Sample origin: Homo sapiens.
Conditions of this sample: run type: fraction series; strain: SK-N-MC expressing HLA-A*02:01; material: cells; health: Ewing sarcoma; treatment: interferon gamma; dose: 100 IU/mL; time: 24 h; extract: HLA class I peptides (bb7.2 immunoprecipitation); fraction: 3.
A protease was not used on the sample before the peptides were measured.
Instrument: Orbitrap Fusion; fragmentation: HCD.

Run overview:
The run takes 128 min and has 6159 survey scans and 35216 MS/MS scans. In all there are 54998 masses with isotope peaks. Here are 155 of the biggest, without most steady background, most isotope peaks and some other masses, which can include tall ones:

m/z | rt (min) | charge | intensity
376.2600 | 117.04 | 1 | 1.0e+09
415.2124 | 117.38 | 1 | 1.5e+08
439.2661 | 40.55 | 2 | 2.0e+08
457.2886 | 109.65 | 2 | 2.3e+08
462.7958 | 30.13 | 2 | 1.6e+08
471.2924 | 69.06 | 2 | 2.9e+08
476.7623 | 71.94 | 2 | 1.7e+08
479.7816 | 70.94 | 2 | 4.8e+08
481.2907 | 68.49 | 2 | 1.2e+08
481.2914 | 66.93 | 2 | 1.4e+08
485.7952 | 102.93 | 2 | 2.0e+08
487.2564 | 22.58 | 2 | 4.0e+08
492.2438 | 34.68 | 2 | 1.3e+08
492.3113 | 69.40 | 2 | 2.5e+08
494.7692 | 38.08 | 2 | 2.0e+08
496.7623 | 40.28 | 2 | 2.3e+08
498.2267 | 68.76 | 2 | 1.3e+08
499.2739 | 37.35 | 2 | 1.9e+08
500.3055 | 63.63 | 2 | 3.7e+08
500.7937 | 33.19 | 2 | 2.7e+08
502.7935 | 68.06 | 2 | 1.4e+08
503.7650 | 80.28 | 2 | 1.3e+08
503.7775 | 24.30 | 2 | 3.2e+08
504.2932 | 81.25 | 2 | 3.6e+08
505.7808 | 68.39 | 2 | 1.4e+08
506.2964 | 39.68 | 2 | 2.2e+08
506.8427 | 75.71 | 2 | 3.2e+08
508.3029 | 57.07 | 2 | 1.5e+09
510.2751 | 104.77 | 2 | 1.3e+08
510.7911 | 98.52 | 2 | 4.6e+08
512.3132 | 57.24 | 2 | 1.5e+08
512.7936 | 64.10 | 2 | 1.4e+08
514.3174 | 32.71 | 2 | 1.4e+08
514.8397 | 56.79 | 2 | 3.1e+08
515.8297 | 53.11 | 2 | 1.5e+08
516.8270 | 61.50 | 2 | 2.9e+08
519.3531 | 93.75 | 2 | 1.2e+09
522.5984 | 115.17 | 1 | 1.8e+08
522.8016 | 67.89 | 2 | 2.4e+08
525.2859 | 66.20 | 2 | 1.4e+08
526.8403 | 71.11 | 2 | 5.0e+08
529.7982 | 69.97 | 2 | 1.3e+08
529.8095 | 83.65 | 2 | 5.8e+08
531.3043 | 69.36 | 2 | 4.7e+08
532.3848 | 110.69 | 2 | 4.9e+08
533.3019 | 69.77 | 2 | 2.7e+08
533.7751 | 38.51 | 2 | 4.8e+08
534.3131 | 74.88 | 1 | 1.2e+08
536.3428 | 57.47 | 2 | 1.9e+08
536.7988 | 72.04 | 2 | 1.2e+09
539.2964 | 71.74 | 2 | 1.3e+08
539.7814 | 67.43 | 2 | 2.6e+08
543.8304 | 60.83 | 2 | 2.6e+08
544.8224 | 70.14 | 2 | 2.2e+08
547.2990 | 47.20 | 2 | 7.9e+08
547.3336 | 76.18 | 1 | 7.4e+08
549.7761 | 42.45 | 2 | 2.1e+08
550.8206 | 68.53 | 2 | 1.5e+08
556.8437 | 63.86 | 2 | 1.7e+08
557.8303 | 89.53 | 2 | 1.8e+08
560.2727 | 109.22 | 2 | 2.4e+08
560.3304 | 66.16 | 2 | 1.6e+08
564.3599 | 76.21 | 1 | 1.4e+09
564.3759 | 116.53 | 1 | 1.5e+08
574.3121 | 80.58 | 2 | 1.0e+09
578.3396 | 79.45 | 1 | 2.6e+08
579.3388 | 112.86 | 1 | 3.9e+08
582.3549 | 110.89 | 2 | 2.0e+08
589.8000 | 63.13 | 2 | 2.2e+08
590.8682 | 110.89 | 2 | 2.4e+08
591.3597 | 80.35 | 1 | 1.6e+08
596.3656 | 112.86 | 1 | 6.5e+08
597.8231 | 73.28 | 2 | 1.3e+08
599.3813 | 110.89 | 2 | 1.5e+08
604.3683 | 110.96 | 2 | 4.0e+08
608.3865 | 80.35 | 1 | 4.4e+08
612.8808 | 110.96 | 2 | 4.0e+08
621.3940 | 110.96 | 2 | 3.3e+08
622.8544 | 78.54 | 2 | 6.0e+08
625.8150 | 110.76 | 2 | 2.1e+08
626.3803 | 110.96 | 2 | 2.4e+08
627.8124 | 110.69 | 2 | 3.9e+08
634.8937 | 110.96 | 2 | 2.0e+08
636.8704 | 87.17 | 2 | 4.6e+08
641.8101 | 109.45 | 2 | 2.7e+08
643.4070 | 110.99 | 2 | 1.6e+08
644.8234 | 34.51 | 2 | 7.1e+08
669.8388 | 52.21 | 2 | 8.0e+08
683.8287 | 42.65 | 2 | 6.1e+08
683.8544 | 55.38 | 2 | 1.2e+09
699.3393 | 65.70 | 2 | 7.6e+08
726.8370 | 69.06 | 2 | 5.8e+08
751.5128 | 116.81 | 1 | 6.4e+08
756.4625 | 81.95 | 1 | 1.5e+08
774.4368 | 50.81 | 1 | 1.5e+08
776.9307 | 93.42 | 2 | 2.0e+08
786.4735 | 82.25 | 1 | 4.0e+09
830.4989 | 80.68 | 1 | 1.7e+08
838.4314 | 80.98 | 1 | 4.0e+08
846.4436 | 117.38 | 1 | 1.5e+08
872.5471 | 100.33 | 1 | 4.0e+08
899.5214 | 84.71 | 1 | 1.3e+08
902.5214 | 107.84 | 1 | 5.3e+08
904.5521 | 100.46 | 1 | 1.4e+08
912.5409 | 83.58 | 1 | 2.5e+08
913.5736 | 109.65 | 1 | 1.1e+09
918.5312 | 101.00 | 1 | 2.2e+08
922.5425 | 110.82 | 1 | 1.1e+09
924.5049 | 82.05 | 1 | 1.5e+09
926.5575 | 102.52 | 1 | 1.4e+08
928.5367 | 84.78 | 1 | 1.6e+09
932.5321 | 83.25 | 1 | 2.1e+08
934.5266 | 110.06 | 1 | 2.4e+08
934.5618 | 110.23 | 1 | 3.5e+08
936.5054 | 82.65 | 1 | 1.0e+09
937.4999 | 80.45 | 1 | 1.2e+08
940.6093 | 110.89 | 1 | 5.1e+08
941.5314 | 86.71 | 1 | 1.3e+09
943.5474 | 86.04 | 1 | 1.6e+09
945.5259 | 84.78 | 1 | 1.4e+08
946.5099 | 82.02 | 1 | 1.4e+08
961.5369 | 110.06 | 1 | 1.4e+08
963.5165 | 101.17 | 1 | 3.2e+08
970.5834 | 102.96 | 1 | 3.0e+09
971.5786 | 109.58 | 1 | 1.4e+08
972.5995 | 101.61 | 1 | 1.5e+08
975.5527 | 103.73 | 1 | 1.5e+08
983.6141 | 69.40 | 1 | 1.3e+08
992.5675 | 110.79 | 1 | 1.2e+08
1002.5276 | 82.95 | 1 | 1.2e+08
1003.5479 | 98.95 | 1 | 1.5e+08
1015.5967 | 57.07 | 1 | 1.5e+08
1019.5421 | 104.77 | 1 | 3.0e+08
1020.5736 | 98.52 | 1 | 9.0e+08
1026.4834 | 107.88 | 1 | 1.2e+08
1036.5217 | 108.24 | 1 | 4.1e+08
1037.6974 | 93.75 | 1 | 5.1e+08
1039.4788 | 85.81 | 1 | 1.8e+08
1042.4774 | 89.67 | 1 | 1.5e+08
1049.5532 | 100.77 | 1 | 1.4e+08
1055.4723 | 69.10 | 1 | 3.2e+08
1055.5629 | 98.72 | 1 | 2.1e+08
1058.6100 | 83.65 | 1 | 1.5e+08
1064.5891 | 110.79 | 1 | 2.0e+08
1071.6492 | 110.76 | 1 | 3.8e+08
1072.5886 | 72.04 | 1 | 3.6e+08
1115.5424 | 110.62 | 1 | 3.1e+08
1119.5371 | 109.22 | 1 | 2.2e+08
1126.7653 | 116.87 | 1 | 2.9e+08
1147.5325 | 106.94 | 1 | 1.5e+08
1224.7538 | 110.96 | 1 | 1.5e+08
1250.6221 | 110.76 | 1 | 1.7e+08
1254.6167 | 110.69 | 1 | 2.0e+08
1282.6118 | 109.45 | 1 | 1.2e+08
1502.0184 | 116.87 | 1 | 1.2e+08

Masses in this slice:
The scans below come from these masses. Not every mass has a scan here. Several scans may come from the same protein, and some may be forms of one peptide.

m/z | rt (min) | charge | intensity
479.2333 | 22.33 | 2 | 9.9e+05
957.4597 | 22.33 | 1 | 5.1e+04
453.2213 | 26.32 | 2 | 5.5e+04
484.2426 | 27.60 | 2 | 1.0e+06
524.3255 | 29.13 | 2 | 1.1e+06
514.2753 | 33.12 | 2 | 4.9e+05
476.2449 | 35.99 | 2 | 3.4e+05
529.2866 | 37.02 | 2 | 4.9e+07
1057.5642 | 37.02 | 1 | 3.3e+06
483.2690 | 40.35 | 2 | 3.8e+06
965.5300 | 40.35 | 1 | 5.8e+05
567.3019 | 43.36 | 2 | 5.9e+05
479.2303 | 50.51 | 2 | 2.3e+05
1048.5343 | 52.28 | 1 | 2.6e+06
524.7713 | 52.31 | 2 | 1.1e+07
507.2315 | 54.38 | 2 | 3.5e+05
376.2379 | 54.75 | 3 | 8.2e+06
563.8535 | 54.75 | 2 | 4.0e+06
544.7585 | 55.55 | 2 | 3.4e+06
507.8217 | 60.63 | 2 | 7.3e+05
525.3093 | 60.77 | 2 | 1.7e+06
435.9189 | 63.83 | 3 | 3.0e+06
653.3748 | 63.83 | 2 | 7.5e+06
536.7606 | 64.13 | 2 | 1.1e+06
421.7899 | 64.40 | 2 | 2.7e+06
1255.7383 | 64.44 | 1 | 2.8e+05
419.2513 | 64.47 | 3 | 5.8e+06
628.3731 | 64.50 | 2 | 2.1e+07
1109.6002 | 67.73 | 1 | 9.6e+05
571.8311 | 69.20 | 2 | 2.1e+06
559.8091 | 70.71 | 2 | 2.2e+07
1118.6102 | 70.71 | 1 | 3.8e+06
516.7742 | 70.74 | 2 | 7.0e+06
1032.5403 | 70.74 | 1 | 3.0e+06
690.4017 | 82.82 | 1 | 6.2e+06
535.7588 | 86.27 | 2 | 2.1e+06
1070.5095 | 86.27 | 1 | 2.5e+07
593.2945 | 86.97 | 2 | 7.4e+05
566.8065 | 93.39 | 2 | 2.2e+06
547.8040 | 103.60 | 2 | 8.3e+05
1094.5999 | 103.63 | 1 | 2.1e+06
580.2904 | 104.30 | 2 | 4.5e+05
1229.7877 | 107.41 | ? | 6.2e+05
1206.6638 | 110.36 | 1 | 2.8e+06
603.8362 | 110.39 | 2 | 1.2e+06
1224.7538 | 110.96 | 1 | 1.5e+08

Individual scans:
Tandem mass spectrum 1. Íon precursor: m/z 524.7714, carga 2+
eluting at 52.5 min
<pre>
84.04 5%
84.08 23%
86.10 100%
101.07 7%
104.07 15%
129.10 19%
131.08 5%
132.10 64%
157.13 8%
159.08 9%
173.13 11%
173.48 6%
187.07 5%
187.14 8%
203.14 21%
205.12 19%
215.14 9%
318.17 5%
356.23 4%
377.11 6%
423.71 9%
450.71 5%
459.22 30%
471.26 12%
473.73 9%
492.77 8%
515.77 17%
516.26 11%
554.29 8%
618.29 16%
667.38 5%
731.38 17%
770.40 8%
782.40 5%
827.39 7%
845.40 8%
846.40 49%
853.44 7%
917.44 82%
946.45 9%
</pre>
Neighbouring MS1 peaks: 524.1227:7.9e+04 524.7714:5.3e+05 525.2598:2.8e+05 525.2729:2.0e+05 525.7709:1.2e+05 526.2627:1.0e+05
Fragment ions: 84.08 imm(K-NH3); 86.10 imm(L/I); 132.10 y1+; 159.08 int(DA-CO); 187.07 int(DA); 203.14 y2+; 318.17 y3+; 356.23 b3+; 377.11 int(NDM(+15.99)); 423.71 b7++; 450.71 b8-NH3++; 459.22 b8++; 471.26 b4+; 515.77 parent-H2O++; 516.26 parent-NH3++; 554.29 b5-CH4SO+; 618.29 b5+; 667.38 b6-CH4SO+; 731.38 b6+; 782.40 b7-CH4SO+; 846.40 b7+; 853.44 b8-CH4SO+; 917.44 b8+
Assignment: KLNDM(+15.99)IDAI (0.99)
Source protein: Gametogenetin-binding protein 2 (GGNBP2, Q9H3C7)

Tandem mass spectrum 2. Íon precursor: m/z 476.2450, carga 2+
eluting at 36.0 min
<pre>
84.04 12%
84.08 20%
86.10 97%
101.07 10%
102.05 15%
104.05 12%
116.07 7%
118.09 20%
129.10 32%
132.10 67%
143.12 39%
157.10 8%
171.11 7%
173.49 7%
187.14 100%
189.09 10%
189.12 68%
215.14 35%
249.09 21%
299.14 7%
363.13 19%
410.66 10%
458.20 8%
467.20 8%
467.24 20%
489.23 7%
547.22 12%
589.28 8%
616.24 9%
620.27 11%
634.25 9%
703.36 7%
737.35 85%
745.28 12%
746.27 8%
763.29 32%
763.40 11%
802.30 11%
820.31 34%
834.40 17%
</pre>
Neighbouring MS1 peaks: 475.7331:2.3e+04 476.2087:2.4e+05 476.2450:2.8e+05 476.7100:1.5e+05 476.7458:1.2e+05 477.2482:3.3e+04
Fragment ions: 84.08 imm(K-NH3); 86.10 imm(L/I); 104.05 imm(M); 118.09 y1+; 187.14 a2+; 215.14 b2+; 467.24 parent-H2O++; 703.36 b7+; 737.35 y7+; 834.40 b8+
Assignment: TLSDKSAMV (0.90)
Source protein: Protein MMS22-like (MMS22L, Q6ZRQ5)
Probable co-eluting peptide: TM(+15.99)NPSSEGL, 2+, precursor 476.21. Ions: 132.10 y1+; 189.12 y2+; 249.09 b2+; 363.13 b3+; 547.22 b5+; 589.28 y6+; 634.25 b6+; 763.29 b7+; 820.31 b8+

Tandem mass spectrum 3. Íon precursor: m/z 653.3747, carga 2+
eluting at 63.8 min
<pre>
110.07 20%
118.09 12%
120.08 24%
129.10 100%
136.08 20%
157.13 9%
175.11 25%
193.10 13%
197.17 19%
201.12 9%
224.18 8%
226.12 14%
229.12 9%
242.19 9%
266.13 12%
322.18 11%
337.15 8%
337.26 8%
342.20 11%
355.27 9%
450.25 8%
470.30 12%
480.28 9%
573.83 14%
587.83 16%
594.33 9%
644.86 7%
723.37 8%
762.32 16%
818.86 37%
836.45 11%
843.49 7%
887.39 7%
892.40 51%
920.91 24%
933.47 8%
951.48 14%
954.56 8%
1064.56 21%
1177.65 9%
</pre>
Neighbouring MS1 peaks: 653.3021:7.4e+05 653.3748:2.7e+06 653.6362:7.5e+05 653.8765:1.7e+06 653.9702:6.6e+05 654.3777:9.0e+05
Fragment ions: 136.08 imm(Y); 224.18 b2-H2O+; 242.19 b2+; 337.26 b3-H2O+; 342.20 int(LLD); 355.27 b3+; 470.30 b4+; 480.28 y4+; 587.83 b10++; 594.33 y5+; 644.86 parent-NH3++; 723.37 y6+; 836.45 y7+; 933.47 y8-H2O+; 951.48 y8+; 954.56 b8+; 1064.56 y9+; 1177.65 y10+
Assignment: KLLDIENKGYL (0.99)
Source protein: Serine/threonine-protein phosphatase 2A regulatory subunit B'' subunit gamma (PPP2R3C, Q969Q6)

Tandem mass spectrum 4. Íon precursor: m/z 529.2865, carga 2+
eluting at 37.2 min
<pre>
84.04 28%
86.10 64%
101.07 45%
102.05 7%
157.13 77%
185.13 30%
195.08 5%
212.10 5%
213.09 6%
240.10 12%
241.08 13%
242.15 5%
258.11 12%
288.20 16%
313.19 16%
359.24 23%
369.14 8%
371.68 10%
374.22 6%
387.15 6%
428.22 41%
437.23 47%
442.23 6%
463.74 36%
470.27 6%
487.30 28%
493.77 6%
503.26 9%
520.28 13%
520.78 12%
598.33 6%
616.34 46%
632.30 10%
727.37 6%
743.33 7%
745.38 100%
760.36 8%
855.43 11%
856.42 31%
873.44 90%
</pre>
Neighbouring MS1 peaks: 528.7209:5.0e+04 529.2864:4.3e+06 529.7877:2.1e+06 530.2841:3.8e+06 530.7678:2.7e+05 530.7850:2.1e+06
Fragment ions: 84.04 imm(E-H2O); 86.10 imm(L/I); 101.07 imm(Q); 102.05 imm(E); 157.13 a2+; 185.13 b2+; 240.10 int(QE-H2O); 242.15 int(LQ); 258.11 int(QE); 288.20 y2+; 313.19 b3+; 359.24 y3+; 369.14 int(QEE-H2O); 387.15 int(QEE); 428.22 y7-H2O++; 437.23 y7++; 442.23 b4+; 463.74 b8++; 470.27 y4-NH3+; 487.30 y4+; 493.77 y8++; 520.28 parent-H2O++; 520.78 parent-NH3++; 598.33 y5-H2O+; 616.34 y5+; 727.37 y6-H2O+; 745.38 y6+; 855.43 y7-H2O+; 856.42 y7-NH3+; 873.44 y7+
Assignment: ALQEEQARL (0.99)
Source protein: Interferon-induced 35 kDa protein (IFI35, P80217)

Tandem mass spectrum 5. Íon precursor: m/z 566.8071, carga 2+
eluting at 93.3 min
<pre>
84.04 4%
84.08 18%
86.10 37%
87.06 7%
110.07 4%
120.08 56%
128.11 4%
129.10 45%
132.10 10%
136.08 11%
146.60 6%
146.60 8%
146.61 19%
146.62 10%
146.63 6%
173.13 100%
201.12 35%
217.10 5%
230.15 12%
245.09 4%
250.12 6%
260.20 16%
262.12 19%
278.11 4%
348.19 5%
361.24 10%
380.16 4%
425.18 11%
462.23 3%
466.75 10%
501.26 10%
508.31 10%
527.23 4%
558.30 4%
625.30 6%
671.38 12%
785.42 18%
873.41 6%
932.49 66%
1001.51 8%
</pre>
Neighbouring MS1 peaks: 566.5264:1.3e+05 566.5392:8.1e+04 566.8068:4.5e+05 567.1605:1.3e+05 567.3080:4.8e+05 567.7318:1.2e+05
Fragment ions: 84.08 imm(K-NH3); 86.10 imm(L/I); 87.06 imm(N); 120.08 imm(F); 132.10 y1+; 136.08 imm(Y); 173.13 a2+; 201.12 b2+; 230.15 int(TK); 250.12 int(NY-CO); 260.20 y2+; 262.12 int(FN); 278.11 int(NY); 348.19 b3+; 361.24 y3+; 425.18 int(FNY); 462.23 b4+; 466.75 y7++; 501.26 b8++; 508.31 y4+; 558.30 parent-NH3++; 625.30 b5+; 671.38 y5+; 785.42 y6+; 873.41 b7+; 932.49 y7+; 1001.51 b8+
Assignment: SLFNYFTKL (0.99)
Source protein: Splicing factor 3A subunit 1 (SF3A1, Q15459)

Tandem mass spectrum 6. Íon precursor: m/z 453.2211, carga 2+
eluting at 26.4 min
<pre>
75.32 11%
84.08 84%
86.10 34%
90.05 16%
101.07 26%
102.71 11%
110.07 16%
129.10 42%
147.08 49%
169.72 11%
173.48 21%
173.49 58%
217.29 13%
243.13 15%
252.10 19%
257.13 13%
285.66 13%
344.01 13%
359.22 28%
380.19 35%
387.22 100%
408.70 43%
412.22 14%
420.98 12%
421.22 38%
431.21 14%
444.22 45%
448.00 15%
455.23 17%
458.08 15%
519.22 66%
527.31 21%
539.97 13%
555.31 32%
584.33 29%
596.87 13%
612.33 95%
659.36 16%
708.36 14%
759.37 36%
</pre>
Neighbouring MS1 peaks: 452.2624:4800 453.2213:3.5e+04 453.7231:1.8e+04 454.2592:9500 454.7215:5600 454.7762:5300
Fragment ions: 90.05 y1+; 147.08 y2+; 359.22 a3+; 380.19 b7++; 387.22 b3+; 408.70 b8++; 421.22 parent-CH4SO++; 444.22 parent-H2O++; 455.23 y6-CH4SO+; 519.22 y6+; 527.31 a5+; 555.31 b5+; 584.33 a6+; 612.33 b6+; 759.37 b7+
Assignment: RMVPAGM(+15.99)GA (0.99)
Source protein: Heterogeneous nuclear ribonucleoprotein M (HNRNPM, P52272)

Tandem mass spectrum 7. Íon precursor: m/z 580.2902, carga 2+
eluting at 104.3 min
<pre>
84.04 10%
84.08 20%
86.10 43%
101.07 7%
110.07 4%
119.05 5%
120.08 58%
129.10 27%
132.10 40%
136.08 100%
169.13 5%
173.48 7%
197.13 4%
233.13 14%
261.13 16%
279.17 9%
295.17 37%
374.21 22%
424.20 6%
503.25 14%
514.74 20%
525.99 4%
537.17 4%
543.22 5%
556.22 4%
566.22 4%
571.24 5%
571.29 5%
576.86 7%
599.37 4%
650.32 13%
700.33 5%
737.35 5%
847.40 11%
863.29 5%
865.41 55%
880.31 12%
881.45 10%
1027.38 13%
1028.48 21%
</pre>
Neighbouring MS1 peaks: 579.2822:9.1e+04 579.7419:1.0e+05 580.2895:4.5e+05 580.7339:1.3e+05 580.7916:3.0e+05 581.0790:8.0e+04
Fragment ions: 84.04 imm(E-H2O); 86.10 imm(L/I); 101.07 imm(Q); 120.08 imm(F); 132.10 y1+; 136.08 imm(Y); 197.13 b2-CH4SO+; 233.13 a2+; 261.13 b2+; 295.17 y2+; 374.21 b3+; 503.25 b4+; 571.29 parent-H2O++; 650.32 b5+; 737.35 b6+; 847.40 b7-H2O+; 865.41 b7+; 1028.48 b8+
Assignment: M(+15.99)LLEFSQYL (0.99)
Source protein: RNA helicase aquarius (AQR, O60306)

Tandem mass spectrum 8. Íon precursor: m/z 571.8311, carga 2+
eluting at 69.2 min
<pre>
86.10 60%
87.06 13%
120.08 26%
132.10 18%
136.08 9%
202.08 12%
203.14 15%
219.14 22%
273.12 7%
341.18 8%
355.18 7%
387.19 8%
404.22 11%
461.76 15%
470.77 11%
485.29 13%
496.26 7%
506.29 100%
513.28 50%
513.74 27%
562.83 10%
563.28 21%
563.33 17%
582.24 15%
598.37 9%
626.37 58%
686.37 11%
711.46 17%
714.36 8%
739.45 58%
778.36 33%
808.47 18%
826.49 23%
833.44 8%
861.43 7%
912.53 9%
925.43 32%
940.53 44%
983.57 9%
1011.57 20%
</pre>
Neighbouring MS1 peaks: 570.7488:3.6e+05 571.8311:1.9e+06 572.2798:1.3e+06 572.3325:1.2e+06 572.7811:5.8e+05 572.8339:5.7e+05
Fragment ions: 86.10 imm(L/I); 87.06 imm(N); 132.10 y1+; 202.08 int(SN); 203.14 y2+; 273.12 int(SNA); 387.19 y4-NH3+; 404.22 y4+; 461.76 b8-H2O++; 470.77 b8++; 485.29 a4+; 496.26 b4-NH3+; 506.29 b9++; 513.28 b4+; 562.83 parent-H2O++; 563.33 parent-NH3++; 598.37 a5+; 626.37 b5+; 711.46 a6+; 739.45 b6+; 808.47 b7-H2O+; 826.49 b7+; 912.53 a8+; 940.53 b8+; 983.57 a9+; 1011.57 b9+
Assignment: RINEILSNAL (0.99)
Source protein: Heterogeneous nuclear ribonucleoprotein M (HNRNPM, P52272)

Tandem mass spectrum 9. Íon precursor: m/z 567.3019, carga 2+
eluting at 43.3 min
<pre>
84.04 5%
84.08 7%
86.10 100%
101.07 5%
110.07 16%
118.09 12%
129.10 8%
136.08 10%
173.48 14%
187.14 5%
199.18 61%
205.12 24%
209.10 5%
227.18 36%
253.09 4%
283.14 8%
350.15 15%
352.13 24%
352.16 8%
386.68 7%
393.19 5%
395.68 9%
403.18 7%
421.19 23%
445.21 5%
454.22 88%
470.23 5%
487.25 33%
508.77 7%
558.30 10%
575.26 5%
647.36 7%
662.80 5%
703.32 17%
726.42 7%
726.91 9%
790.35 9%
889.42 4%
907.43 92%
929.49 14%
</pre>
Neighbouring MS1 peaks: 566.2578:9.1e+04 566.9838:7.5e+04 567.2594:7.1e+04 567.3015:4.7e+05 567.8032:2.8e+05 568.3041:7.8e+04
Fragment ions: 84.04 imm(Q-NH3); 86.10 imm(L/I); 101.07 imm(Q); 110.07 imm(H); 118.09 y1+; 199.18 a2+; 205.12 y2+; 209.10 int(HA); 227.18 b2+; 253.09 int(DH); 283.14 int(PGQ); 350.15 int(PDH); 421.19 int(PDHA); 445.21 y9-H2O++; 454.22 y9++; 470.23 y5-NH3+; 487.25 y5+; 508.77 b10++; 558.30 y6+; 575.26 int(PDHAPG); 647.36 b6+; 889.42 y9-H2O+; 907.43 y9+; 929.49 b9+
Assignment: LLPDHAPGQSV (0.99)
Source protein: Protein NLRC5 (NLRC5, Q86WI3)

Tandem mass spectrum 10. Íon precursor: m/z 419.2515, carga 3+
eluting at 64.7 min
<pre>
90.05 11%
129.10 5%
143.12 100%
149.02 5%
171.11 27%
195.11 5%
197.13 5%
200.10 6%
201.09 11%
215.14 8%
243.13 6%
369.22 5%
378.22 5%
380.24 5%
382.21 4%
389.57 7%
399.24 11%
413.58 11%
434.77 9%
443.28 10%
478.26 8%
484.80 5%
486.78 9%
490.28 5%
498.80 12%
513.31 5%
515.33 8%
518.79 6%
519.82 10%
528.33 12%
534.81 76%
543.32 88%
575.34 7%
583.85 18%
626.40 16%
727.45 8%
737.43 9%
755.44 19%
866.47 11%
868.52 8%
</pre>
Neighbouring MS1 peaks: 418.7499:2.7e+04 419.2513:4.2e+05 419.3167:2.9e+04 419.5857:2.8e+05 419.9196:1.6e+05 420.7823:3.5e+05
Fragment ions: 90.05 y1+; 143.12 a2+; 171.11 b2+; 200.10 y2-H2O+; 201.09 y2-NH3+; 215.14 int(LE-CO); 243.13 int(LE); 399.24 int(LER); 413.58 parent-NH3+++; 478.26 y8-NH3++; 486.78 y8++; 513.31 int(ERVK); 519.82 b9++; 534.81 y9-NH3++; 543.32 y9++; 575.34 b10-NH3++; 583.85 b10++
Assignment: GLLERVKELQA (0.90)
Source protein: Vigilin (HDLBP, Q00341)

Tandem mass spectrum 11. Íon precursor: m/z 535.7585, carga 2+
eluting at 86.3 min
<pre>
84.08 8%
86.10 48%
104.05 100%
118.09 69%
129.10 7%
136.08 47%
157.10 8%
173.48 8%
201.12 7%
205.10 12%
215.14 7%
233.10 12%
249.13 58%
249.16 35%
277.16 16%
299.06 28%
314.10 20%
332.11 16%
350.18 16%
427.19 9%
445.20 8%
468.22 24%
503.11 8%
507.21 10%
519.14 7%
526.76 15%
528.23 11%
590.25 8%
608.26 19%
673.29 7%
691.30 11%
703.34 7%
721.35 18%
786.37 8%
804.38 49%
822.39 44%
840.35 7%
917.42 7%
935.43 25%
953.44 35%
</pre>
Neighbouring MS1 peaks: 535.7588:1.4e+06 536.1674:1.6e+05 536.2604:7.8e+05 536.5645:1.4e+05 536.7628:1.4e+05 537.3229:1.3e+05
Fragment ions: 86.10 imm(L/I); 104.05 imm(M); 118.09 y1+; 136.08 imm(Y); 205.10 int(TM-CO); 215.14 int(TL); 233.10 int(TM); 249.13 y2+; 249.16 a2+; 277.16 b2+; 314.10 int(DDT-H2O); 332.11 int(DDT); 350.18 y3+; 445.20 int(IDDT); 507.21 b4+; 526.76 parent-H2O++; 590.25 b5-H2O+; 608.26 b5+; 703.34 b6-H2O+; 721.35 b6+; 804.38 b7-H2O+; 822.39 b7+; 935.43 b8-H2O+; 953.44 b8+
Assignment: YIDDTLTMV (0.99)
Source protein: Gametogenetin-binding protein 2 (GGNBP2, Q9H3C7)

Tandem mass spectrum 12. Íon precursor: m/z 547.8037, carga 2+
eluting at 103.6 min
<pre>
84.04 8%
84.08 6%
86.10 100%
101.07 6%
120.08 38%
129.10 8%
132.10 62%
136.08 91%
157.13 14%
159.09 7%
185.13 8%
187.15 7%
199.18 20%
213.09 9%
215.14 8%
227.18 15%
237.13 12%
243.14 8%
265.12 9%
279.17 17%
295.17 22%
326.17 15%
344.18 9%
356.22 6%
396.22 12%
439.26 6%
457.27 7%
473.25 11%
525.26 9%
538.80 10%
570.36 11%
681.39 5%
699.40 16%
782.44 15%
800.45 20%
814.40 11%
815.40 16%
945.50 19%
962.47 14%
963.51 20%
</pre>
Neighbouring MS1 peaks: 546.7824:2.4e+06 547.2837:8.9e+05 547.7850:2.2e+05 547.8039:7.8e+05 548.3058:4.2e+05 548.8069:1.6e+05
Fragment ions: 84.04 imm(E-H2O); 86.10 imm(L/I); 132.10 y1+; 136.08 imm(Y); 187.15 int(TL-CO); 199.18 a2+; 215.14 int(TL); 227.18 b2+; 237.13 int(TY-CO); 243.14 int(LE); 265.12 int(TY); 295.17 y2+; 326.17 int(LET-H2O); 344.18 int(LET); 356.22 b3+; 396.22 y3+; 439.26 b4-H2O+; 457.27 b4+; 525.26 y4+; 538.80 parent-H2O++; 570.36 b5+; 681.39 b6-H2O+; 699.40 b6+; 782.44 b7-H2O+; 800.45 b7+; 945.50 b8-H2O+; 963.51 b8+
Assignment: LLETLETYL (0.99)
Source protein: Gametogenetin-binding protein 2 (GGNBP2, Q9H3C7)

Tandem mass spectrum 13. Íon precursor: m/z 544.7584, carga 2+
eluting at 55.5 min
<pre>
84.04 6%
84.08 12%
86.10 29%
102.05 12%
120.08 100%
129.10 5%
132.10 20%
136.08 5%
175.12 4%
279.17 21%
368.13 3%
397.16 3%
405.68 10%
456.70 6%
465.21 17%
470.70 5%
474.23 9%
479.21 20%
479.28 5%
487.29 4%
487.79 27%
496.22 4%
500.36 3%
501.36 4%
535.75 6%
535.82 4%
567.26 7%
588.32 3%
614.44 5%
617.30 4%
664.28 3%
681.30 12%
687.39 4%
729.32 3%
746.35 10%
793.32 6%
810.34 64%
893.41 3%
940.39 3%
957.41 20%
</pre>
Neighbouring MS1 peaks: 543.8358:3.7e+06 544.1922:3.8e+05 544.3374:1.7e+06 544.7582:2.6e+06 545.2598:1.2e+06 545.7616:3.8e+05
Fragment ions: 84.04 imm(E-H2O); 84.08 imm(K-NH3); 86.10 imm(L/I); 102.05 imm(E); 120.08 imm(F); 132.10 y1+; 136.08 imm(Y); 279.17 y2+; 368.13 int(M(+15.99)GY); 397.16 b7-NH3++; 405.68 b7++; 470.70 b8-NH3++; 479.21 b8++; 496.22 b4+; 535.75 parent-H2O++; 567.26 b5+; 617.30 b6-CH4SO+; 664.28 b6-NH3+; 681.30 b6+; 746.35 b7-CH4SO+; 793.32 b7-NH3+; 810.34 b7+; 893.41 b8-CH4SO+; 940.39 b8-NH3+; 957.41 b8+
Assignment: KM(+15.99)GYANEFL (0.99)
Source protein: Polyhomeotic-like protein 3 (PHC3, Q8NDX5)

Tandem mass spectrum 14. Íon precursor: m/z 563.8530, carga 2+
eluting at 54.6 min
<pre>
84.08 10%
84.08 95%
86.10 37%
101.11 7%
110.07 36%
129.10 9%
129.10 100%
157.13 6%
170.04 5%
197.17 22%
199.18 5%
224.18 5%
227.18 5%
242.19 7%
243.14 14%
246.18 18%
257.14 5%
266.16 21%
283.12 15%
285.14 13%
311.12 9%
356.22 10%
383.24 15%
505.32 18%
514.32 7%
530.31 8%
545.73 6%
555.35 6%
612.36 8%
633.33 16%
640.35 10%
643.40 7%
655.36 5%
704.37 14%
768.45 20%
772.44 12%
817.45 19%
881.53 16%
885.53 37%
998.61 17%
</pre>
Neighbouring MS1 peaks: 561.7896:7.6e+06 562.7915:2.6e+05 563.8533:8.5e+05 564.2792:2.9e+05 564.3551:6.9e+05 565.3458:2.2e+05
Fragment ions: 84.08 imm(K-NH3); 86.10 imm(L/I); 101.11 a1+; 110.07 imm(H); 224.18 b2-H2O+; 242.19 b2+; 246.18 y2+; 356.22 int(ILE); 383.24 y3+; 505.32 b8++; 530.31 y4+; 555.35 parent-NH3++; 643.40 y5+; 772.44 y6+; 881.53 b7+; 885.53 y7+; 998.61 y8+
Assignment: KILEIFHKV (0.99)
Source protein: EF-hand calcium-binding domain-containing protein 12 (EFCAB12, Q6NXP0)

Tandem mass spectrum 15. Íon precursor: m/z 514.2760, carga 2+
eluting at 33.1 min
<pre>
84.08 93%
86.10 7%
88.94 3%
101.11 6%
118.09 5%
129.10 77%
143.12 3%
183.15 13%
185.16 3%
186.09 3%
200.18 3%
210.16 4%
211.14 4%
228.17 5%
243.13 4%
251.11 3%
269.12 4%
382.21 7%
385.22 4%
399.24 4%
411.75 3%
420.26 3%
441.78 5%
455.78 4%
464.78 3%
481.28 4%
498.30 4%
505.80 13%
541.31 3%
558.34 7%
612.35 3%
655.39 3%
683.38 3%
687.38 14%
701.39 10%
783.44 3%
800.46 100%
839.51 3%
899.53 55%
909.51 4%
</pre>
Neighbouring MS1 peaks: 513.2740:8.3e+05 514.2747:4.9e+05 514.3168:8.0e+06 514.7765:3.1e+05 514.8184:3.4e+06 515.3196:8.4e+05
Fragment ions: 84.08 imm(K-NH3); 86.10 imm(L/I); 101.11 a1+; 118.09 y1+
Assignment: KLDHISESV (0.60)
Source protein: DNA polymerase lambda (POLL, Q9UGP5), if the peptide is right
Probable co-eluting peptide: KVLERVNAV, 2+, precursor 514.32. Ions: 228.17 b2+; 558.34 y5+; 687.38 y6+; 800.46 y7+; 839.51 b7+; 899.53 y8+

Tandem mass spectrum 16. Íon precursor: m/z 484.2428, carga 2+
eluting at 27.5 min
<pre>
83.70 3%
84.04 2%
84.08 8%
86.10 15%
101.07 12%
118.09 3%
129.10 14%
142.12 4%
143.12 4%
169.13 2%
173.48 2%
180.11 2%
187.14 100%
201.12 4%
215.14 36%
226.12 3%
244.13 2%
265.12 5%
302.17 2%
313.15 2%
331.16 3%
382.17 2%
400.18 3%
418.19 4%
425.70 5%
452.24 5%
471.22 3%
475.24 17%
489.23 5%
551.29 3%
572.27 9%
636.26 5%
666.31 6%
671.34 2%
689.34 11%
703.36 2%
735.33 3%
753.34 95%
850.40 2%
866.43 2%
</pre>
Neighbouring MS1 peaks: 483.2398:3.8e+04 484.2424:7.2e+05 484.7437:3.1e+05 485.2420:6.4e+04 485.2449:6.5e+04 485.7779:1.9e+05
Against scan 2, this peptide measures about 16.00 Da heavier. The peaks in common include scan 2's b2+, b7+ and y1+. Moved by the same mass: scan 2's b8+ to 850.40, y7+ to 753.34.
Fragment ions: 84.08 imm(K-NH3); 86.10 imm(L/I); 118.09 y1+; 187.14 a2+; 201.12 y2-CH4SO+; 215.14 b2+; 244.13 int(DK); 265.12 y2+; 302.17 b3+; 313.15 int(SDK-H2O); 331.16 int(SDK); 418.19 int(SDKS); 425.70 b8++; 452.24 parent-CH4SO++; 475.24 parent-H2O++; 551.29 y5+; 666.31 y6+; 689.34 y7-CH4SO+; 703.36 b7+; 735.33 y7-H2O+; 753.34 y7+; 850.40 b8+; 866.43 y8+
Assignment: TLSDKSAM(+15.99)V (0.99)
Source protein: Protein MMS22-like (MMS22L, Q6ZRQ5)

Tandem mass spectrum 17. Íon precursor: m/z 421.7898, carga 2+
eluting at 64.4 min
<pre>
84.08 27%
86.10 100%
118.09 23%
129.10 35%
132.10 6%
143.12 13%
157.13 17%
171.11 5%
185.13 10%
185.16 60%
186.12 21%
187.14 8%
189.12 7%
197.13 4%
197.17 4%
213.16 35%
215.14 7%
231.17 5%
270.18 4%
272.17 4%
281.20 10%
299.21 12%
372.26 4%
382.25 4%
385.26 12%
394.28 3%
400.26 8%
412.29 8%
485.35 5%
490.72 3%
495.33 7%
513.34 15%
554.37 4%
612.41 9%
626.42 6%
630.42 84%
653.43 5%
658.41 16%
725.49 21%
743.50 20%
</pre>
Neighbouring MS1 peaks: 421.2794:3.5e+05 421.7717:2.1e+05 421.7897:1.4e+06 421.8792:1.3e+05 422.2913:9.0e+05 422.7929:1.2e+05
Fragment ions: 84.08 imm(K-NH3); 86.10 imm(L/I); 118.09 y1+; 143.12 int(LG-CO); 171.11 int(LG); 185.16 a2+; 186.12 int(GK); 187.14 int(IT-CO); 197.13 int(IT-H2O); 213.16 b2+; 215.14 int(IT); 231.17 y2+; 270.18 b3+; 299.21 int(LGK); 372.26 y7++; 400.26 int(GKIT); 412.29 int(LGKI); 612.41 b6+; 630.42 y6+; 725.49 b7+; 743.50 y7+
Assignment: VLGKITLV (0.75); or VILKASIV (0.10)
More than one peptide fits the precursor and some of the fragments.
Source protein: Acyl-coenzyme A thioesterase 13 (ACOT13, Q9NPJ3), if the peptide is right

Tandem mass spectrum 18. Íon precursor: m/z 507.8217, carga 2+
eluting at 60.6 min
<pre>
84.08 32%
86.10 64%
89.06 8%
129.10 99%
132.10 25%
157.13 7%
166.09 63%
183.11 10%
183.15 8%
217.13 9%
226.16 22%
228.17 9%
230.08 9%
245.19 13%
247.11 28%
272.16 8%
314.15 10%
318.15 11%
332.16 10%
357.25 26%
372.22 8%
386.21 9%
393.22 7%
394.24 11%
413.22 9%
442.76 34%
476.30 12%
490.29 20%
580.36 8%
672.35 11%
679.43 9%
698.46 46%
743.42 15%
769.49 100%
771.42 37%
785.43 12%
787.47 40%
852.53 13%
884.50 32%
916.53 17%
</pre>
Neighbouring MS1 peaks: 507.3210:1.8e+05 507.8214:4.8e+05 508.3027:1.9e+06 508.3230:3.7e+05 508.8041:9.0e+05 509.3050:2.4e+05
Fragment ions: 84.08 imm(K-NH3); 86.10 imm(L/I); 132.10 y1+; 228.17 b2+; 357.25 y3+; 394.24 y7++; 787.47 y7+
Assignment: KVPFSVPKI (0.90)
Source protein: Interferon-induced 35 kDa protein (IFI35, P80217)
Probable co-eluting peptide: VM(+15.99)APRTVLL, 2+, precursor 508.30. Ions: 245.19 y2+; 247.11 b2+; 318.15 b3+; 672.35 b6+; 698.46 y6+; 769.49 y7+; 771.42 b7+; 884.50 b8+; 916.53 y8+

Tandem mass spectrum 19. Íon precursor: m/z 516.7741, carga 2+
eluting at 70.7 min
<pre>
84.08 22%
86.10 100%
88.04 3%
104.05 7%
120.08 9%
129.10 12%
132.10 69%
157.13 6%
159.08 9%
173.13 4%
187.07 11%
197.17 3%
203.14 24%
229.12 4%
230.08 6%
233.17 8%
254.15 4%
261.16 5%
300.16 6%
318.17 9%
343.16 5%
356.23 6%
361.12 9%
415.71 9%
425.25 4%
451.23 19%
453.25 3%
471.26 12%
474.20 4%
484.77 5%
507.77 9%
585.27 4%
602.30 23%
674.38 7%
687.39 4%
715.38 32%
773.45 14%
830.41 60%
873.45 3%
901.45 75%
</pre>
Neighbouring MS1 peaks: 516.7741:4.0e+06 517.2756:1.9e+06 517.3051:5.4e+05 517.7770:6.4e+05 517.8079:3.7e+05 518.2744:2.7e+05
Against scan 1, this peptide measures about 15.99 Da lighter. The peaks in common include that scan's b3+, b4+, y1+, y2+ and y3+. Shifted by that mass, divided by the ion's charge: that scan's b5+ to 602.30, b6+ to 715.38, b7+ to 830.41, b7++ to 415.71, b8+ to 901.45.
Fragment ions: 84.08 imm(K-NH3); 86.10 imm(L/I); 88.04 imm(D); 104.05 imm(M); 132.10 y1+; 159.08 int(DA-CO); 187.07 int(DA); 203.14 y2+; 229.12 int(ID); 230.08 int(ND); 300.16 y3-H2O+; 318.17 y3+; 343.16 int(LND); 356.23 b3+; 361.12 int(NDM); 415.71 b7++; 451.23 b8++; 453.25 b4-H2O+; 471.26 b4+; 474.20 int(LNDM); 507.77 parent-H2O++; 585.27 b5-NH3+; 602.30 b5+; 687.39 a6+; 715.38 b6+; 830.41 b7+; 873.45 a8+; 901.45 b8+
Assignment: KLNDMIDAI (0.99)
Source protein: Gametogenetin-binding protein 2 (GGNBP2, Q9H3C7)

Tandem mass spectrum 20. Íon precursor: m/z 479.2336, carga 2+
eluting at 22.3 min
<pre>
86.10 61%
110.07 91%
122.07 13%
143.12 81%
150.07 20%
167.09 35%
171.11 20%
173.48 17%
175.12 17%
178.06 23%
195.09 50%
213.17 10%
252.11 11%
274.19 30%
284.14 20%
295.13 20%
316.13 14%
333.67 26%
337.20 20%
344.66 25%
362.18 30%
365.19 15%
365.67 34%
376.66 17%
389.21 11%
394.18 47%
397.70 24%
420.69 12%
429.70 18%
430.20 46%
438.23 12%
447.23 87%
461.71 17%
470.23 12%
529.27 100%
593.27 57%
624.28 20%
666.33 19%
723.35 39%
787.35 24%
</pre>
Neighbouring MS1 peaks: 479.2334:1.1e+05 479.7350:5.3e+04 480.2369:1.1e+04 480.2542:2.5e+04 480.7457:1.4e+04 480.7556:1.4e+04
Fragment ions: 86.10 imm(L/I); 110.07 imm(H); 143.12 a2+; 171.11 b2+; 252.11 int(GHG); 274.19 y2+; 333.67 y6-CH4SO++; 337.20 a4+; 362.18 y7-CH4SO++; 365.19 b4+; 365.67 y6++; 389.21 y3+; 394.18 y7++; 420.69 b8++; 447.23 parent-CH4SO++; 470.23 parent-H2O++; 529.27 y5-CH4SO+; 593.27 y5+; 666.33 y6-CH4SO+; 723.35 y7-CH4SO+; 787.35 y7+
Assignment: GLGHGM(+15.99)DRV (0.99)
Source protein: Heterogeneous nuclear ribonucleoprotein M (HNRNPM, P52272)

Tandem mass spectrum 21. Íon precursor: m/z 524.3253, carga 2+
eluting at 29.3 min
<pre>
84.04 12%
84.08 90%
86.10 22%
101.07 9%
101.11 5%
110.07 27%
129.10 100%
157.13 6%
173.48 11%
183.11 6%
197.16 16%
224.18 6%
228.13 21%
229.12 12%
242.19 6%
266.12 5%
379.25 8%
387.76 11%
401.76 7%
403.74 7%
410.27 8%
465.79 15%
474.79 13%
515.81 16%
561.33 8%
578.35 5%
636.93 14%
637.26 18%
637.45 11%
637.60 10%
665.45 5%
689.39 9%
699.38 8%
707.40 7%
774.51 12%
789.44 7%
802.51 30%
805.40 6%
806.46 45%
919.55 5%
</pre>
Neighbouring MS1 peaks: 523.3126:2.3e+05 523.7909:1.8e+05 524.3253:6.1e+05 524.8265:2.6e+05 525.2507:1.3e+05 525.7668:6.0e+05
Fragment ions: 84.04 imm(Q-NH3); 84.08 imm(K-NH3); 86.10 imm(L/I); 101.07 imm(Q); 101.11 a1+; 110.07 imm(H); 224.18 b2-H2O+; 228.13 y2-H2O+; 229.12 y2-NH3+; 242.19 b2+; 401.76 b7++; 403.74 y7++; 465.79 b8++; 515.81 parent-NH3++; 561.33 int(PRGIH); 637.45 a6+; 665.45 b6+; 689.39 int(PRGIHQ); 774.51 a7+; 789.44 y7-NH3+; 802.51 b7+; 806.46 y7+; 919.55 y8+
Assignment: KLPRGIHQV (0.99)
Source protein: Transmembrane protein 94 (TMEM94, Q12767)

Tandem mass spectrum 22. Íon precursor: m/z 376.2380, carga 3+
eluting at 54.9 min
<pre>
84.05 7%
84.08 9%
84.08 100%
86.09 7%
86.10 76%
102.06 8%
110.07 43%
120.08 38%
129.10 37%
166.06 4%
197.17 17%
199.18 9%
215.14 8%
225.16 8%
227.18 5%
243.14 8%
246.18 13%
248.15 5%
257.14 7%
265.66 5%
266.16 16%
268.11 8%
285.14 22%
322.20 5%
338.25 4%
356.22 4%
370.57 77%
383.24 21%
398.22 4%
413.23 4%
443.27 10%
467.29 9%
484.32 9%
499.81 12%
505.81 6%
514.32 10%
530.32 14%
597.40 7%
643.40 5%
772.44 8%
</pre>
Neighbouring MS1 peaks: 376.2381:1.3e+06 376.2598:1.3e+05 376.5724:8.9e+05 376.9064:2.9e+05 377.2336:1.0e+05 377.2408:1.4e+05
The same neutral mass as scan 14, at another charge and at about the same time. Recurring here: scan 14's y2+, y3+, y4+, y5+ and y6+.
Fragment ions: 84.05 imm(E-H2O); 84.08 imm(K-NH3); 86.10 imm(L/I); 102.06 imm(E); 110.07 imm(H); 120.08 imm(F); 199.18 int(IL-CO); 215.14 int(LE-CO); 225.16 b2-NH3+; 227.18 int(IL); 243.14 int(LE); 246.18 y2+; 257.14 int(FH-CO); 265.66 y4++; 266.16 int(HK); 285.14 int(FH); 322.20 y5++; 338.25 b3-NH3+; 356.22 int(ILE); 370.57 parent-NH3+++; 383.24 y3+; 398.22 int(IFH); 413.23 int(FHK); 443.27 y7++; 467.29 b4-NH3+; 484.32 b4+; 499.81 y8++; 530.32 y4+; 597.40 b5+; 643.40 y5+; 772.44 y6+
Assignment: KILEIFHKV (0.99)
Source protein: EF-hand calcium-binding domain-containing protein 12 (EFCAB12, Q6NXP0)

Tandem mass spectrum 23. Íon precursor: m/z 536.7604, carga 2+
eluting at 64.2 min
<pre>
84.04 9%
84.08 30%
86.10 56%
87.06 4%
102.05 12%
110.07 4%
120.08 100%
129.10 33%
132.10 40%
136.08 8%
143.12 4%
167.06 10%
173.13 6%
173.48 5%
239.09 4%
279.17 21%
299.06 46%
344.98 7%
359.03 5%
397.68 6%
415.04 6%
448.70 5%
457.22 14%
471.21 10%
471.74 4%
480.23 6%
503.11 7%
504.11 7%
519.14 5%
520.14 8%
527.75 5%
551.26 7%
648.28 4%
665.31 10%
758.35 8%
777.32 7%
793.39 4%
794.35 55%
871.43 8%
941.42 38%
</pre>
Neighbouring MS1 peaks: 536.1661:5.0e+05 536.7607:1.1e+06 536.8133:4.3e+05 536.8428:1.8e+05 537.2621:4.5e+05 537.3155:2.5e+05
Compared with scan 13, this peptide measures about 16.00 Da lighter. Recurring here: scan 13's y1+ and y2+. Shifted by that mass, divided by the ion's charge: that scan's b4+ to 480.23, b5+ to 551.26, b6+ to 665.31, b7+ to 794.35, b7++ to 397.68.
Fragment ions: 84.04 imm(E-H2O); 84.08 imm(K-NH3); 86.10 imm(L/I); 87.06 imm(N); 102.05 imm(E); 120.08 imm(F); 132.10 y1+; 136.08 imm(Y); 279.17 y2+; 397.68 b7++; 471.21 b8++; 480.23 b4+; 527.75 parent-H2O++; 551.26 b5+; 648.28 b6-NH3+; 665.31 b6+; 777.32 b7-NH3+; 794.35 b7+; 941.42 b8+
Assignment: KMGYANEFL (0.99)
Source protein: Polyhomeotic-like protein 3 (PHC3, Q8NDX5)

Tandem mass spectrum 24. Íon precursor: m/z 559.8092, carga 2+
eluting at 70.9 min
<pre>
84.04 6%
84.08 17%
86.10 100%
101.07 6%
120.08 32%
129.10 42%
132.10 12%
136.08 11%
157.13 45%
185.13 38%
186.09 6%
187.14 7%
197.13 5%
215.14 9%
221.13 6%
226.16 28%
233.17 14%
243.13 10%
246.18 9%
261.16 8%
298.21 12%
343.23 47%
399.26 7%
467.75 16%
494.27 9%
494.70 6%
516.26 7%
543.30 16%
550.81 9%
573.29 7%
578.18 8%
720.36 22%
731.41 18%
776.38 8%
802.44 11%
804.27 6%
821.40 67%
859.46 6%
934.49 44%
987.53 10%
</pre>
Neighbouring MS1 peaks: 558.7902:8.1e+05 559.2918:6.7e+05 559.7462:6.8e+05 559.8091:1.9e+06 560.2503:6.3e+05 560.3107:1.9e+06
Fragment ions: 84.08 imm(K-NH3); 86.10 imm(L/I); 120.08 imm(F); 157.13 a2+; 185.13 b2+; 187.14 int(IT-CO); 197.13 int(IT-H2O); 215.14 int(IT); 226.16 int(PK); 246.18 y2+; 298.21 b3+; 343.23 y3+; 399.26 b4+; 467.75 y8++; 550.81 parent-H2O++; 573.29 y5+; 720.36 y6+; 776.38 b7+; 821.40 y7+; 934.49 y8+
Assignment: ALITFDDPKV (0.99)
Source protein: Interferon-induced 35 kDa protein (IFI35, P80217)

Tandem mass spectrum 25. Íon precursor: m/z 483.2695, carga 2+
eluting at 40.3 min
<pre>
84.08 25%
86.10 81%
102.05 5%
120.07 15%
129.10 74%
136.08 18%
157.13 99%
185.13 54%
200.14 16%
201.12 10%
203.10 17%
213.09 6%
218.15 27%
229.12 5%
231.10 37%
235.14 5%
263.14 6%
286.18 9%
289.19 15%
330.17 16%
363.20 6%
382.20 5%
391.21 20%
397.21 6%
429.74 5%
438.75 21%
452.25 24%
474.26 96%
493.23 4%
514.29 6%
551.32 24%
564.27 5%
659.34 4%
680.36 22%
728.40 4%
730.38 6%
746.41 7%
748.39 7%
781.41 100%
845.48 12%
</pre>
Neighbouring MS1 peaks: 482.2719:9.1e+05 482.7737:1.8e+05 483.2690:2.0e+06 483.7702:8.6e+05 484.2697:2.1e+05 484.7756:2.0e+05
Fragment ions: 84.08 imm(K-NH3); 86.10 imm(L/I); 102.05 imm(E); 136.08 imm(Y); 157.13 a2+; 185.13 b2+; 200.14 y2-H2O+; 201.12 y2-NH3+; 203.10 int(TE-CO); 213.09 int(TE-H2O); 218.15 y2+; 229.12 int(EV); 231.10 int(TE); 235.14 int(VY-CO); 263.14 int(VY); 286.18 b3+; 289.19 y3+; 330.17 int(TEV); 363.20 int(YAK); 382.20 y7-H2O++; 391.21 y7++; 397.21 b4-H2O+; 429.74 b8-H2O++; 438.75 b8++; 452.25 y4+; 474.26 parent-H2O++; 493.23 int(TEVY); 514.29 b5+; 551.32 y5+; 659.34 b6-H2O+; 680.36 y6+; 730.38 b7-H2O+; 748.39 b7+; 781.41 y7+
Assignment: ALTEVYAKA (0.99)
Source protein: Vigilin (HDLBP, Q00341)

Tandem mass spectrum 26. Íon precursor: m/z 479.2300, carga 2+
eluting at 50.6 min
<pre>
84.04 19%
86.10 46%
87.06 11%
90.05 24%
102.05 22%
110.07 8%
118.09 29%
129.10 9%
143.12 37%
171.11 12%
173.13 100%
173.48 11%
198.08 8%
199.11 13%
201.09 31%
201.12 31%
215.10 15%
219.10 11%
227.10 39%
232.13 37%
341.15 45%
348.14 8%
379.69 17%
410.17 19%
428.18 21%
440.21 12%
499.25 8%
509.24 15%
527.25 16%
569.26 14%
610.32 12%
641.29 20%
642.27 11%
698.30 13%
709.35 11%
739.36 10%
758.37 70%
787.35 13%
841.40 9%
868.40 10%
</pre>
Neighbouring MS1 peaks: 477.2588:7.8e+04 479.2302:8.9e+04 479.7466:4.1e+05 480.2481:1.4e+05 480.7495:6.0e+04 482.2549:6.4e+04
Fragment ions: 84.04 imm(E-H2O); 86.10 imm(L/I); 87.06 imm(N); 90.05 y1+; 102.05 imm(E); 143.12 a2+; 171.11 b2+; 201.09 y2-H2O+; 219.10 y2+; 341.15 int(PEN); 348.14 y3+; 440.21 int(PENV); 569.26 int(PENVE); 610.32 b6+; 698.30 int(PENVEE); 739.36 b7+; 787.35 y7+; 868.40 b8+
Assignment: GLPENVEEA (0.99)
Source protein: Vigilin (HDLBP, Q00341)

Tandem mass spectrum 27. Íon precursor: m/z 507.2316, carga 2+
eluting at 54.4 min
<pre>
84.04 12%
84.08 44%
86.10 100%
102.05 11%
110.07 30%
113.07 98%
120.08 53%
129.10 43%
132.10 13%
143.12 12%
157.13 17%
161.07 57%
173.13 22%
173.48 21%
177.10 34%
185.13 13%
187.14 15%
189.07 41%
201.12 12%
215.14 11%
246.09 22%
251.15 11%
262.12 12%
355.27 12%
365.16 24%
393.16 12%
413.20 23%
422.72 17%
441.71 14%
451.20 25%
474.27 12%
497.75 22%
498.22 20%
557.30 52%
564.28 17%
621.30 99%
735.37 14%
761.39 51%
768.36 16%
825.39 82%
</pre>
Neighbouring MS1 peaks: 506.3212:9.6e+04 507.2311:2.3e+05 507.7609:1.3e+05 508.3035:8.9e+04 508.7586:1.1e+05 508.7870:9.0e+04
Fragment ions: 84.04 imm(E-H2O); 86.10 imm(L/I); 102.05 imm(E); 120.08 imm(F); 161.07 a2+; 189.07 b2+; 246.09 b3+; 262.12 int(GFG); 365.16 a4+; 393.16 b4+; 413.20 y7++; 451.20 y3+; 498.22 parent-H2O++; 557.30 y5-CH4SO+; 564.28 y4+; 621.30 y5+; 761.39 y7-CH4SO+; 768.36 y6+; 825.39 y7+
Assignment: GMGFGLERM(+15.99) (0.99)
Source protein: Heterogeneous nuclear ribonucleoprotein M (HNRNPM, P52272)

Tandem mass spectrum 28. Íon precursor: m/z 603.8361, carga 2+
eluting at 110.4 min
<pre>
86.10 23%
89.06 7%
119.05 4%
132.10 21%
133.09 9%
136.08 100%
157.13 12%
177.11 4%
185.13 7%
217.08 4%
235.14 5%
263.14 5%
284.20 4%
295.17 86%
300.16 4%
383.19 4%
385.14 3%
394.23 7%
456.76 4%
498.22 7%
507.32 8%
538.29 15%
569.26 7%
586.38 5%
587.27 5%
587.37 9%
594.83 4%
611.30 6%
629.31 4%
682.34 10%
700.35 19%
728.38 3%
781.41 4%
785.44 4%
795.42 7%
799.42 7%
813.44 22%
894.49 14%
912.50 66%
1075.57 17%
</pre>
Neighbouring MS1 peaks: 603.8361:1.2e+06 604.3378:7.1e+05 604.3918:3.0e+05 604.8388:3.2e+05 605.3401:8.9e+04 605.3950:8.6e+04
Fragment ions: 86.10 imm(L/I); 132.10 y1+; 136.08 imm(Y); 157.13 a2+; 185.13 b2+; 217.08 int(SE); 235.14 int(VY-CO); 263.14 int(VY); 284.20 int(GLL); 295.17 y2+; 300.16 int(EGL); 383.19 b4-H2O+; 394.23 y3+; 507.32 y4+; 569.26 b6-H2O+; 587.27 b6+; 594.83 parent-H2O++; 682.34 b7-H2O+; 700.35 b7+; 785.44 a8+; 795.42 b8-H2O+; 813.44 b8+; 894.49 b9-H2O+; 912.50 b9+; 1075.57 b10+
Assignment: ALSEEGLLVYL (0.99)
Source protein: Ubiquitin-protein ligase E3C (UBE3C, Q15386)

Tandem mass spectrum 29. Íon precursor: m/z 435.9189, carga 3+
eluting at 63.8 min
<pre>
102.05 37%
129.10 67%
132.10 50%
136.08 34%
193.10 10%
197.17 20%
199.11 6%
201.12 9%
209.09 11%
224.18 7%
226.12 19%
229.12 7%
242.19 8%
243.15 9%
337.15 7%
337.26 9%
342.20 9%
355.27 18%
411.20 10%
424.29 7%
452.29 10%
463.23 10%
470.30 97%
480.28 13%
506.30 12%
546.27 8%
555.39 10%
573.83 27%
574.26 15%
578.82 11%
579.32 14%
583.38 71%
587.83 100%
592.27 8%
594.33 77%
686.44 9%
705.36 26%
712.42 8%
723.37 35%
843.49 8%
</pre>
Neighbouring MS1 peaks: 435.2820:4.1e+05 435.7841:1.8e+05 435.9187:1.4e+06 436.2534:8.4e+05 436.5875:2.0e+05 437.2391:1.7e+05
Same neutral mass as scan 3, at another charge and at about the same time. The peaks in common include that scan's b2+, b3+, b4+, b10++, y4+, y5+ and y6+.
Fragment ions: 102.05 imm(E); 132.10 y1+; 136.08 imm(Y); 201.12 int(LD-CO); 224.18 b2-H2O+; 229.12 int(LD); 242.19 b2+; 243.15 int(NK); 337.26 b3-H2O+; 342.20 int(LLD); 355.27 b3+; 452.29 b4-H2O+; 463.23 int(NKGY); 470.30 b4+; 480.28 y4+; 506.30 b9++; 555.39 a5+; 578.82 b10-H2O++; 579.32 b10-NH3++; 583.38 b5+; 587.83 b10++; 594.33 y5+; 705.36 y6-H2O+; 712.42 b6+; 723.37 y6+
Assignment: KLLDIENKGYL (0.99)
Source protein: Serine/threonine-protein phosphatase 2A regulatory subunit B'' subunit gamma (PPP2R3C, Q969Q6)

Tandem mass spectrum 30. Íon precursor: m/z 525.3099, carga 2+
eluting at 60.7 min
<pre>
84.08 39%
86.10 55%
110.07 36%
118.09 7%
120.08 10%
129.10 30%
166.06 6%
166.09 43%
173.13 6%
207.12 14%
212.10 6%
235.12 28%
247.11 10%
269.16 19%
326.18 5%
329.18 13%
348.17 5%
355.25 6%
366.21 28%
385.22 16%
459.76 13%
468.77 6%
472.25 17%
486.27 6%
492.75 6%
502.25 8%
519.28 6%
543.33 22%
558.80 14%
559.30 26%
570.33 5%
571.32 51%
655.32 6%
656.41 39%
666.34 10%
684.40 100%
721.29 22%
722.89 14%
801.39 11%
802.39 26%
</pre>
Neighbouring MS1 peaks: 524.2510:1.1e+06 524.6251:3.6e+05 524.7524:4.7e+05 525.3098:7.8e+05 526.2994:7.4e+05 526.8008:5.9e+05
Fragment ions: 86.10 imm(L/I); 110.07 imm(H); 207.12 int(PH-CO); 235.12 int(PH); 269.16 y2+; 366.21 y3+; 385.22 b3+; 459.76 b8++; 472.25 b4+; 543.33 a5+; 571.32 b5+; 656.41 a6+; 684.40 b6+
Assignment: RIDSVIPHI (0.99)
Source protein: Nuclear receptor subfamily 2 group C member 1 (NR2C1, P13056)

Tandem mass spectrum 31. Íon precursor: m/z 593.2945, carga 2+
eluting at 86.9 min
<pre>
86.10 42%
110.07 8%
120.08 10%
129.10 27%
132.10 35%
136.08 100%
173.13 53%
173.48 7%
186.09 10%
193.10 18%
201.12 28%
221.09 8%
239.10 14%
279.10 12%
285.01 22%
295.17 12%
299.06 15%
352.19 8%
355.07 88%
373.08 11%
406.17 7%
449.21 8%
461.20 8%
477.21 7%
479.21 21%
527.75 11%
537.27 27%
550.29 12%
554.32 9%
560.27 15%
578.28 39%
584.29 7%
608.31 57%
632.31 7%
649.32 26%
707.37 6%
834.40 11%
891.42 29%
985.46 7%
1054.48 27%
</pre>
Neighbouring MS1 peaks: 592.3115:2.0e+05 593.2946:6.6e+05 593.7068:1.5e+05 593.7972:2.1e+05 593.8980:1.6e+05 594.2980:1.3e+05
Fragment ions: 86.10 imm(L/I); 132.10 y1+; 136.08 imm(Y); 173.13 a2+; 186.09 int(GQ); 193.10 int(GY-CO); 201.12 b2+; 221.09 int(GY); 279.10 int(YD); 295.17 y2+; 352.19 y3+; 406.17 int(GQGY); 461.20 b4-H2O+; 479.21 b4+; 537.27 y5+; 550.29 a5+; 560.27 b5-H2O+; 578.28 b5+; 584.29 parent-H2O++; 608.31 y6+; 649.32 b6+; 707.37 y7+; 834.40 b8+; 891.42 b9+; 985.46 y9+; 1054.48 b10+
Assignment: SLYDVAGQGYL (0.99)
Source protein: Serine/threonine-protein phosphatase 2A regulatory subunit B'' subunit gamma (PPP2R3C, Q969Q6)

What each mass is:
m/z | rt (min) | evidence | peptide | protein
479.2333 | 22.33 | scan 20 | GLGHGM(+15.99)DRV | HNRNPM
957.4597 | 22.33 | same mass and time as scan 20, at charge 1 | GLGHGM(+15.99)DRV | HNRNPM
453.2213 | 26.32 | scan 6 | RMVPAGM(+15.99)GA | HNRNPM
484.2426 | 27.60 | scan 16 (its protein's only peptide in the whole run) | TLSDKSAM(+15.99)V | MMS22L (rests on one peptide)
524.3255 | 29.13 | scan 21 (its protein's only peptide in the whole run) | KLPRGIHQV | TMEM94 (rests on one peptide)
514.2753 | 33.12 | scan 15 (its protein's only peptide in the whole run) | KLDHISESV (uncertain) | POLL, if the peptide is right (rests on one peptide)
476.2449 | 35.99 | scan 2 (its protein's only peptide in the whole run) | TLSDKSAMV | MMS22L (rests on one peptide)
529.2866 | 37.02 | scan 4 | ALQEEQARL | IFI35
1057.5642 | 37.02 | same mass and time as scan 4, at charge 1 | ALQEEQARL | IFI35
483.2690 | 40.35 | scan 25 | ALTEVYAKA | HDLBP
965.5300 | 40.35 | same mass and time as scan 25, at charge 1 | ALTEVYAKA | HDLBP
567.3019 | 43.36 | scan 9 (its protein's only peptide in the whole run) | LLPDHAPGQSV | NLRC5 (rests on one peptide)
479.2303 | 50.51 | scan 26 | GLPENVEEA | HDLBP
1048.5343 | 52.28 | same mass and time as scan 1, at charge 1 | KLNDM(+15.99)IDAI | GGNBP2
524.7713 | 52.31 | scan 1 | KLNDM(+15.99)IDAI | GGNBP2
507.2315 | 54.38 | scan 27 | GMGFGLERM(+15.99) | HNRNPM
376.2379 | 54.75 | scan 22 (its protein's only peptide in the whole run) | KILEIFHKV | EFCAB12 (rests on one peptide)
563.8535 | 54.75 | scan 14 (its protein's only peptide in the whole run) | KILEIFHKV | EFCAB12 (rests on one peptide)
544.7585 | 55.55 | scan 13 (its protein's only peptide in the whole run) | KM(+15.99)GYANEFL | PHC3 (rests on one peptide)
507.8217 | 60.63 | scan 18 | KVPFSVPKI | IFI35
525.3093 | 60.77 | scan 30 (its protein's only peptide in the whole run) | RIDSVIPHI | NR2C1 (rests on one peptide)
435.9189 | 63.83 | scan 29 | KLLDIENKGYL | PPP2R3C
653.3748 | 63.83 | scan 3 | KLLDIENKGYL | PPP2R3C
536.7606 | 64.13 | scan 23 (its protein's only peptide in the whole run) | KMGYANEFL | PHC3 (rests on one peptide)
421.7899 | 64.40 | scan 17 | VLGKITLV (uncertain) | ACOT13, if the peptide is right
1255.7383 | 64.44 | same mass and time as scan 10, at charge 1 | GLLERVKELQA | HDLBP
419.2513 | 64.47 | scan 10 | GLLERVKELQA | HDLBP
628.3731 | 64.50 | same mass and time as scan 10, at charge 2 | GLLERVKELQA | HDLBP
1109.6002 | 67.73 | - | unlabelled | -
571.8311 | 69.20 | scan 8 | RINEILSNAL | HNRNPM
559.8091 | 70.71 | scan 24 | ALITFDDPKV | IFI35
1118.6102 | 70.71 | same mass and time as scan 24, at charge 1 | ALITFDDPKV | IFI35
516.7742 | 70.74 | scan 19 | KLNDMIDAI | GGNBP2
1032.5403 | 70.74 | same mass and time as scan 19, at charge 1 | KLNDMIDAI | GGNBP2
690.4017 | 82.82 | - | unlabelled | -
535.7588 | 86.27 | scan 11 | YIDDTLTMV | GGNBP2
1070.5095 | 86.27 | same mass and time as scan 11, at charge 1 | YIDDTLTMV | GGNBP2
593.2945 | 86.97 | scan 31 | SLYDVAGQGYL | PPP2R3C
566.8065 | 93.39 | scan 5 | SLFNYFTKL | SF3A1
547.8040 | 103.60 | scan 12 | LLETLETYL | GGNBP2
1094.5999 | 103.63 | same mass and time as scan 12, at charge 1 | LLETLETYL | GGNBP2
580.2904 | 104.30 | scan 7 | M(+15.99)LLEFSQYL | AQR
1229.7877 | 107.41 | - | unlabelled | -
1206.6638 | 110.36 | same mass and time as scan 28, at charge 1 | ALSEEGLLVYL | UBE3C
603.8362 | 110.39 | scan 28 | ALSEEGLLVYL | UBE3C
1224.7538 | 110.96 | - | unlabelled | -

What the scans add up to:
- Scans 1, 11, 12 and 19: 3 peptides of Gametogenetin-binding protein 2 (GGNBP2, Q9H3C7). These scans cover residues 25-33, 145-153 and 202-210 of its 697 residues.
- Scans 3, 29 and 31: 2 peptides of Serine/threonine-protein phosphatase 2A regulatory subunit B'' subunit gamma (PPP2R3C, Q969Q6). These scans cover residues 178-188 and 351-361 of its 453 residues.
- Scans 4, 18 and 24: 3 peptides of Interferon-induced 35 kDa protein (IFI35, P80217). These scans cover residues 11-19, 40-48 and 81-90 of its 286 residues.
- Scans 6, 8, 20 and 27: 4 peptides of Heterogeneous nuclear ribonucleoprotein M (HNRNPM, P52272). These scans cover residues 371-380, 422-430, 489-497 and 531-539 of its 730 residues.
- Scans 10, 25 and 26: 3 peptides of Vigilin (HDLBP, Q00341). These scans cover residues 353-361, 1033-1043 and 1178-1186 of its 1268 residues.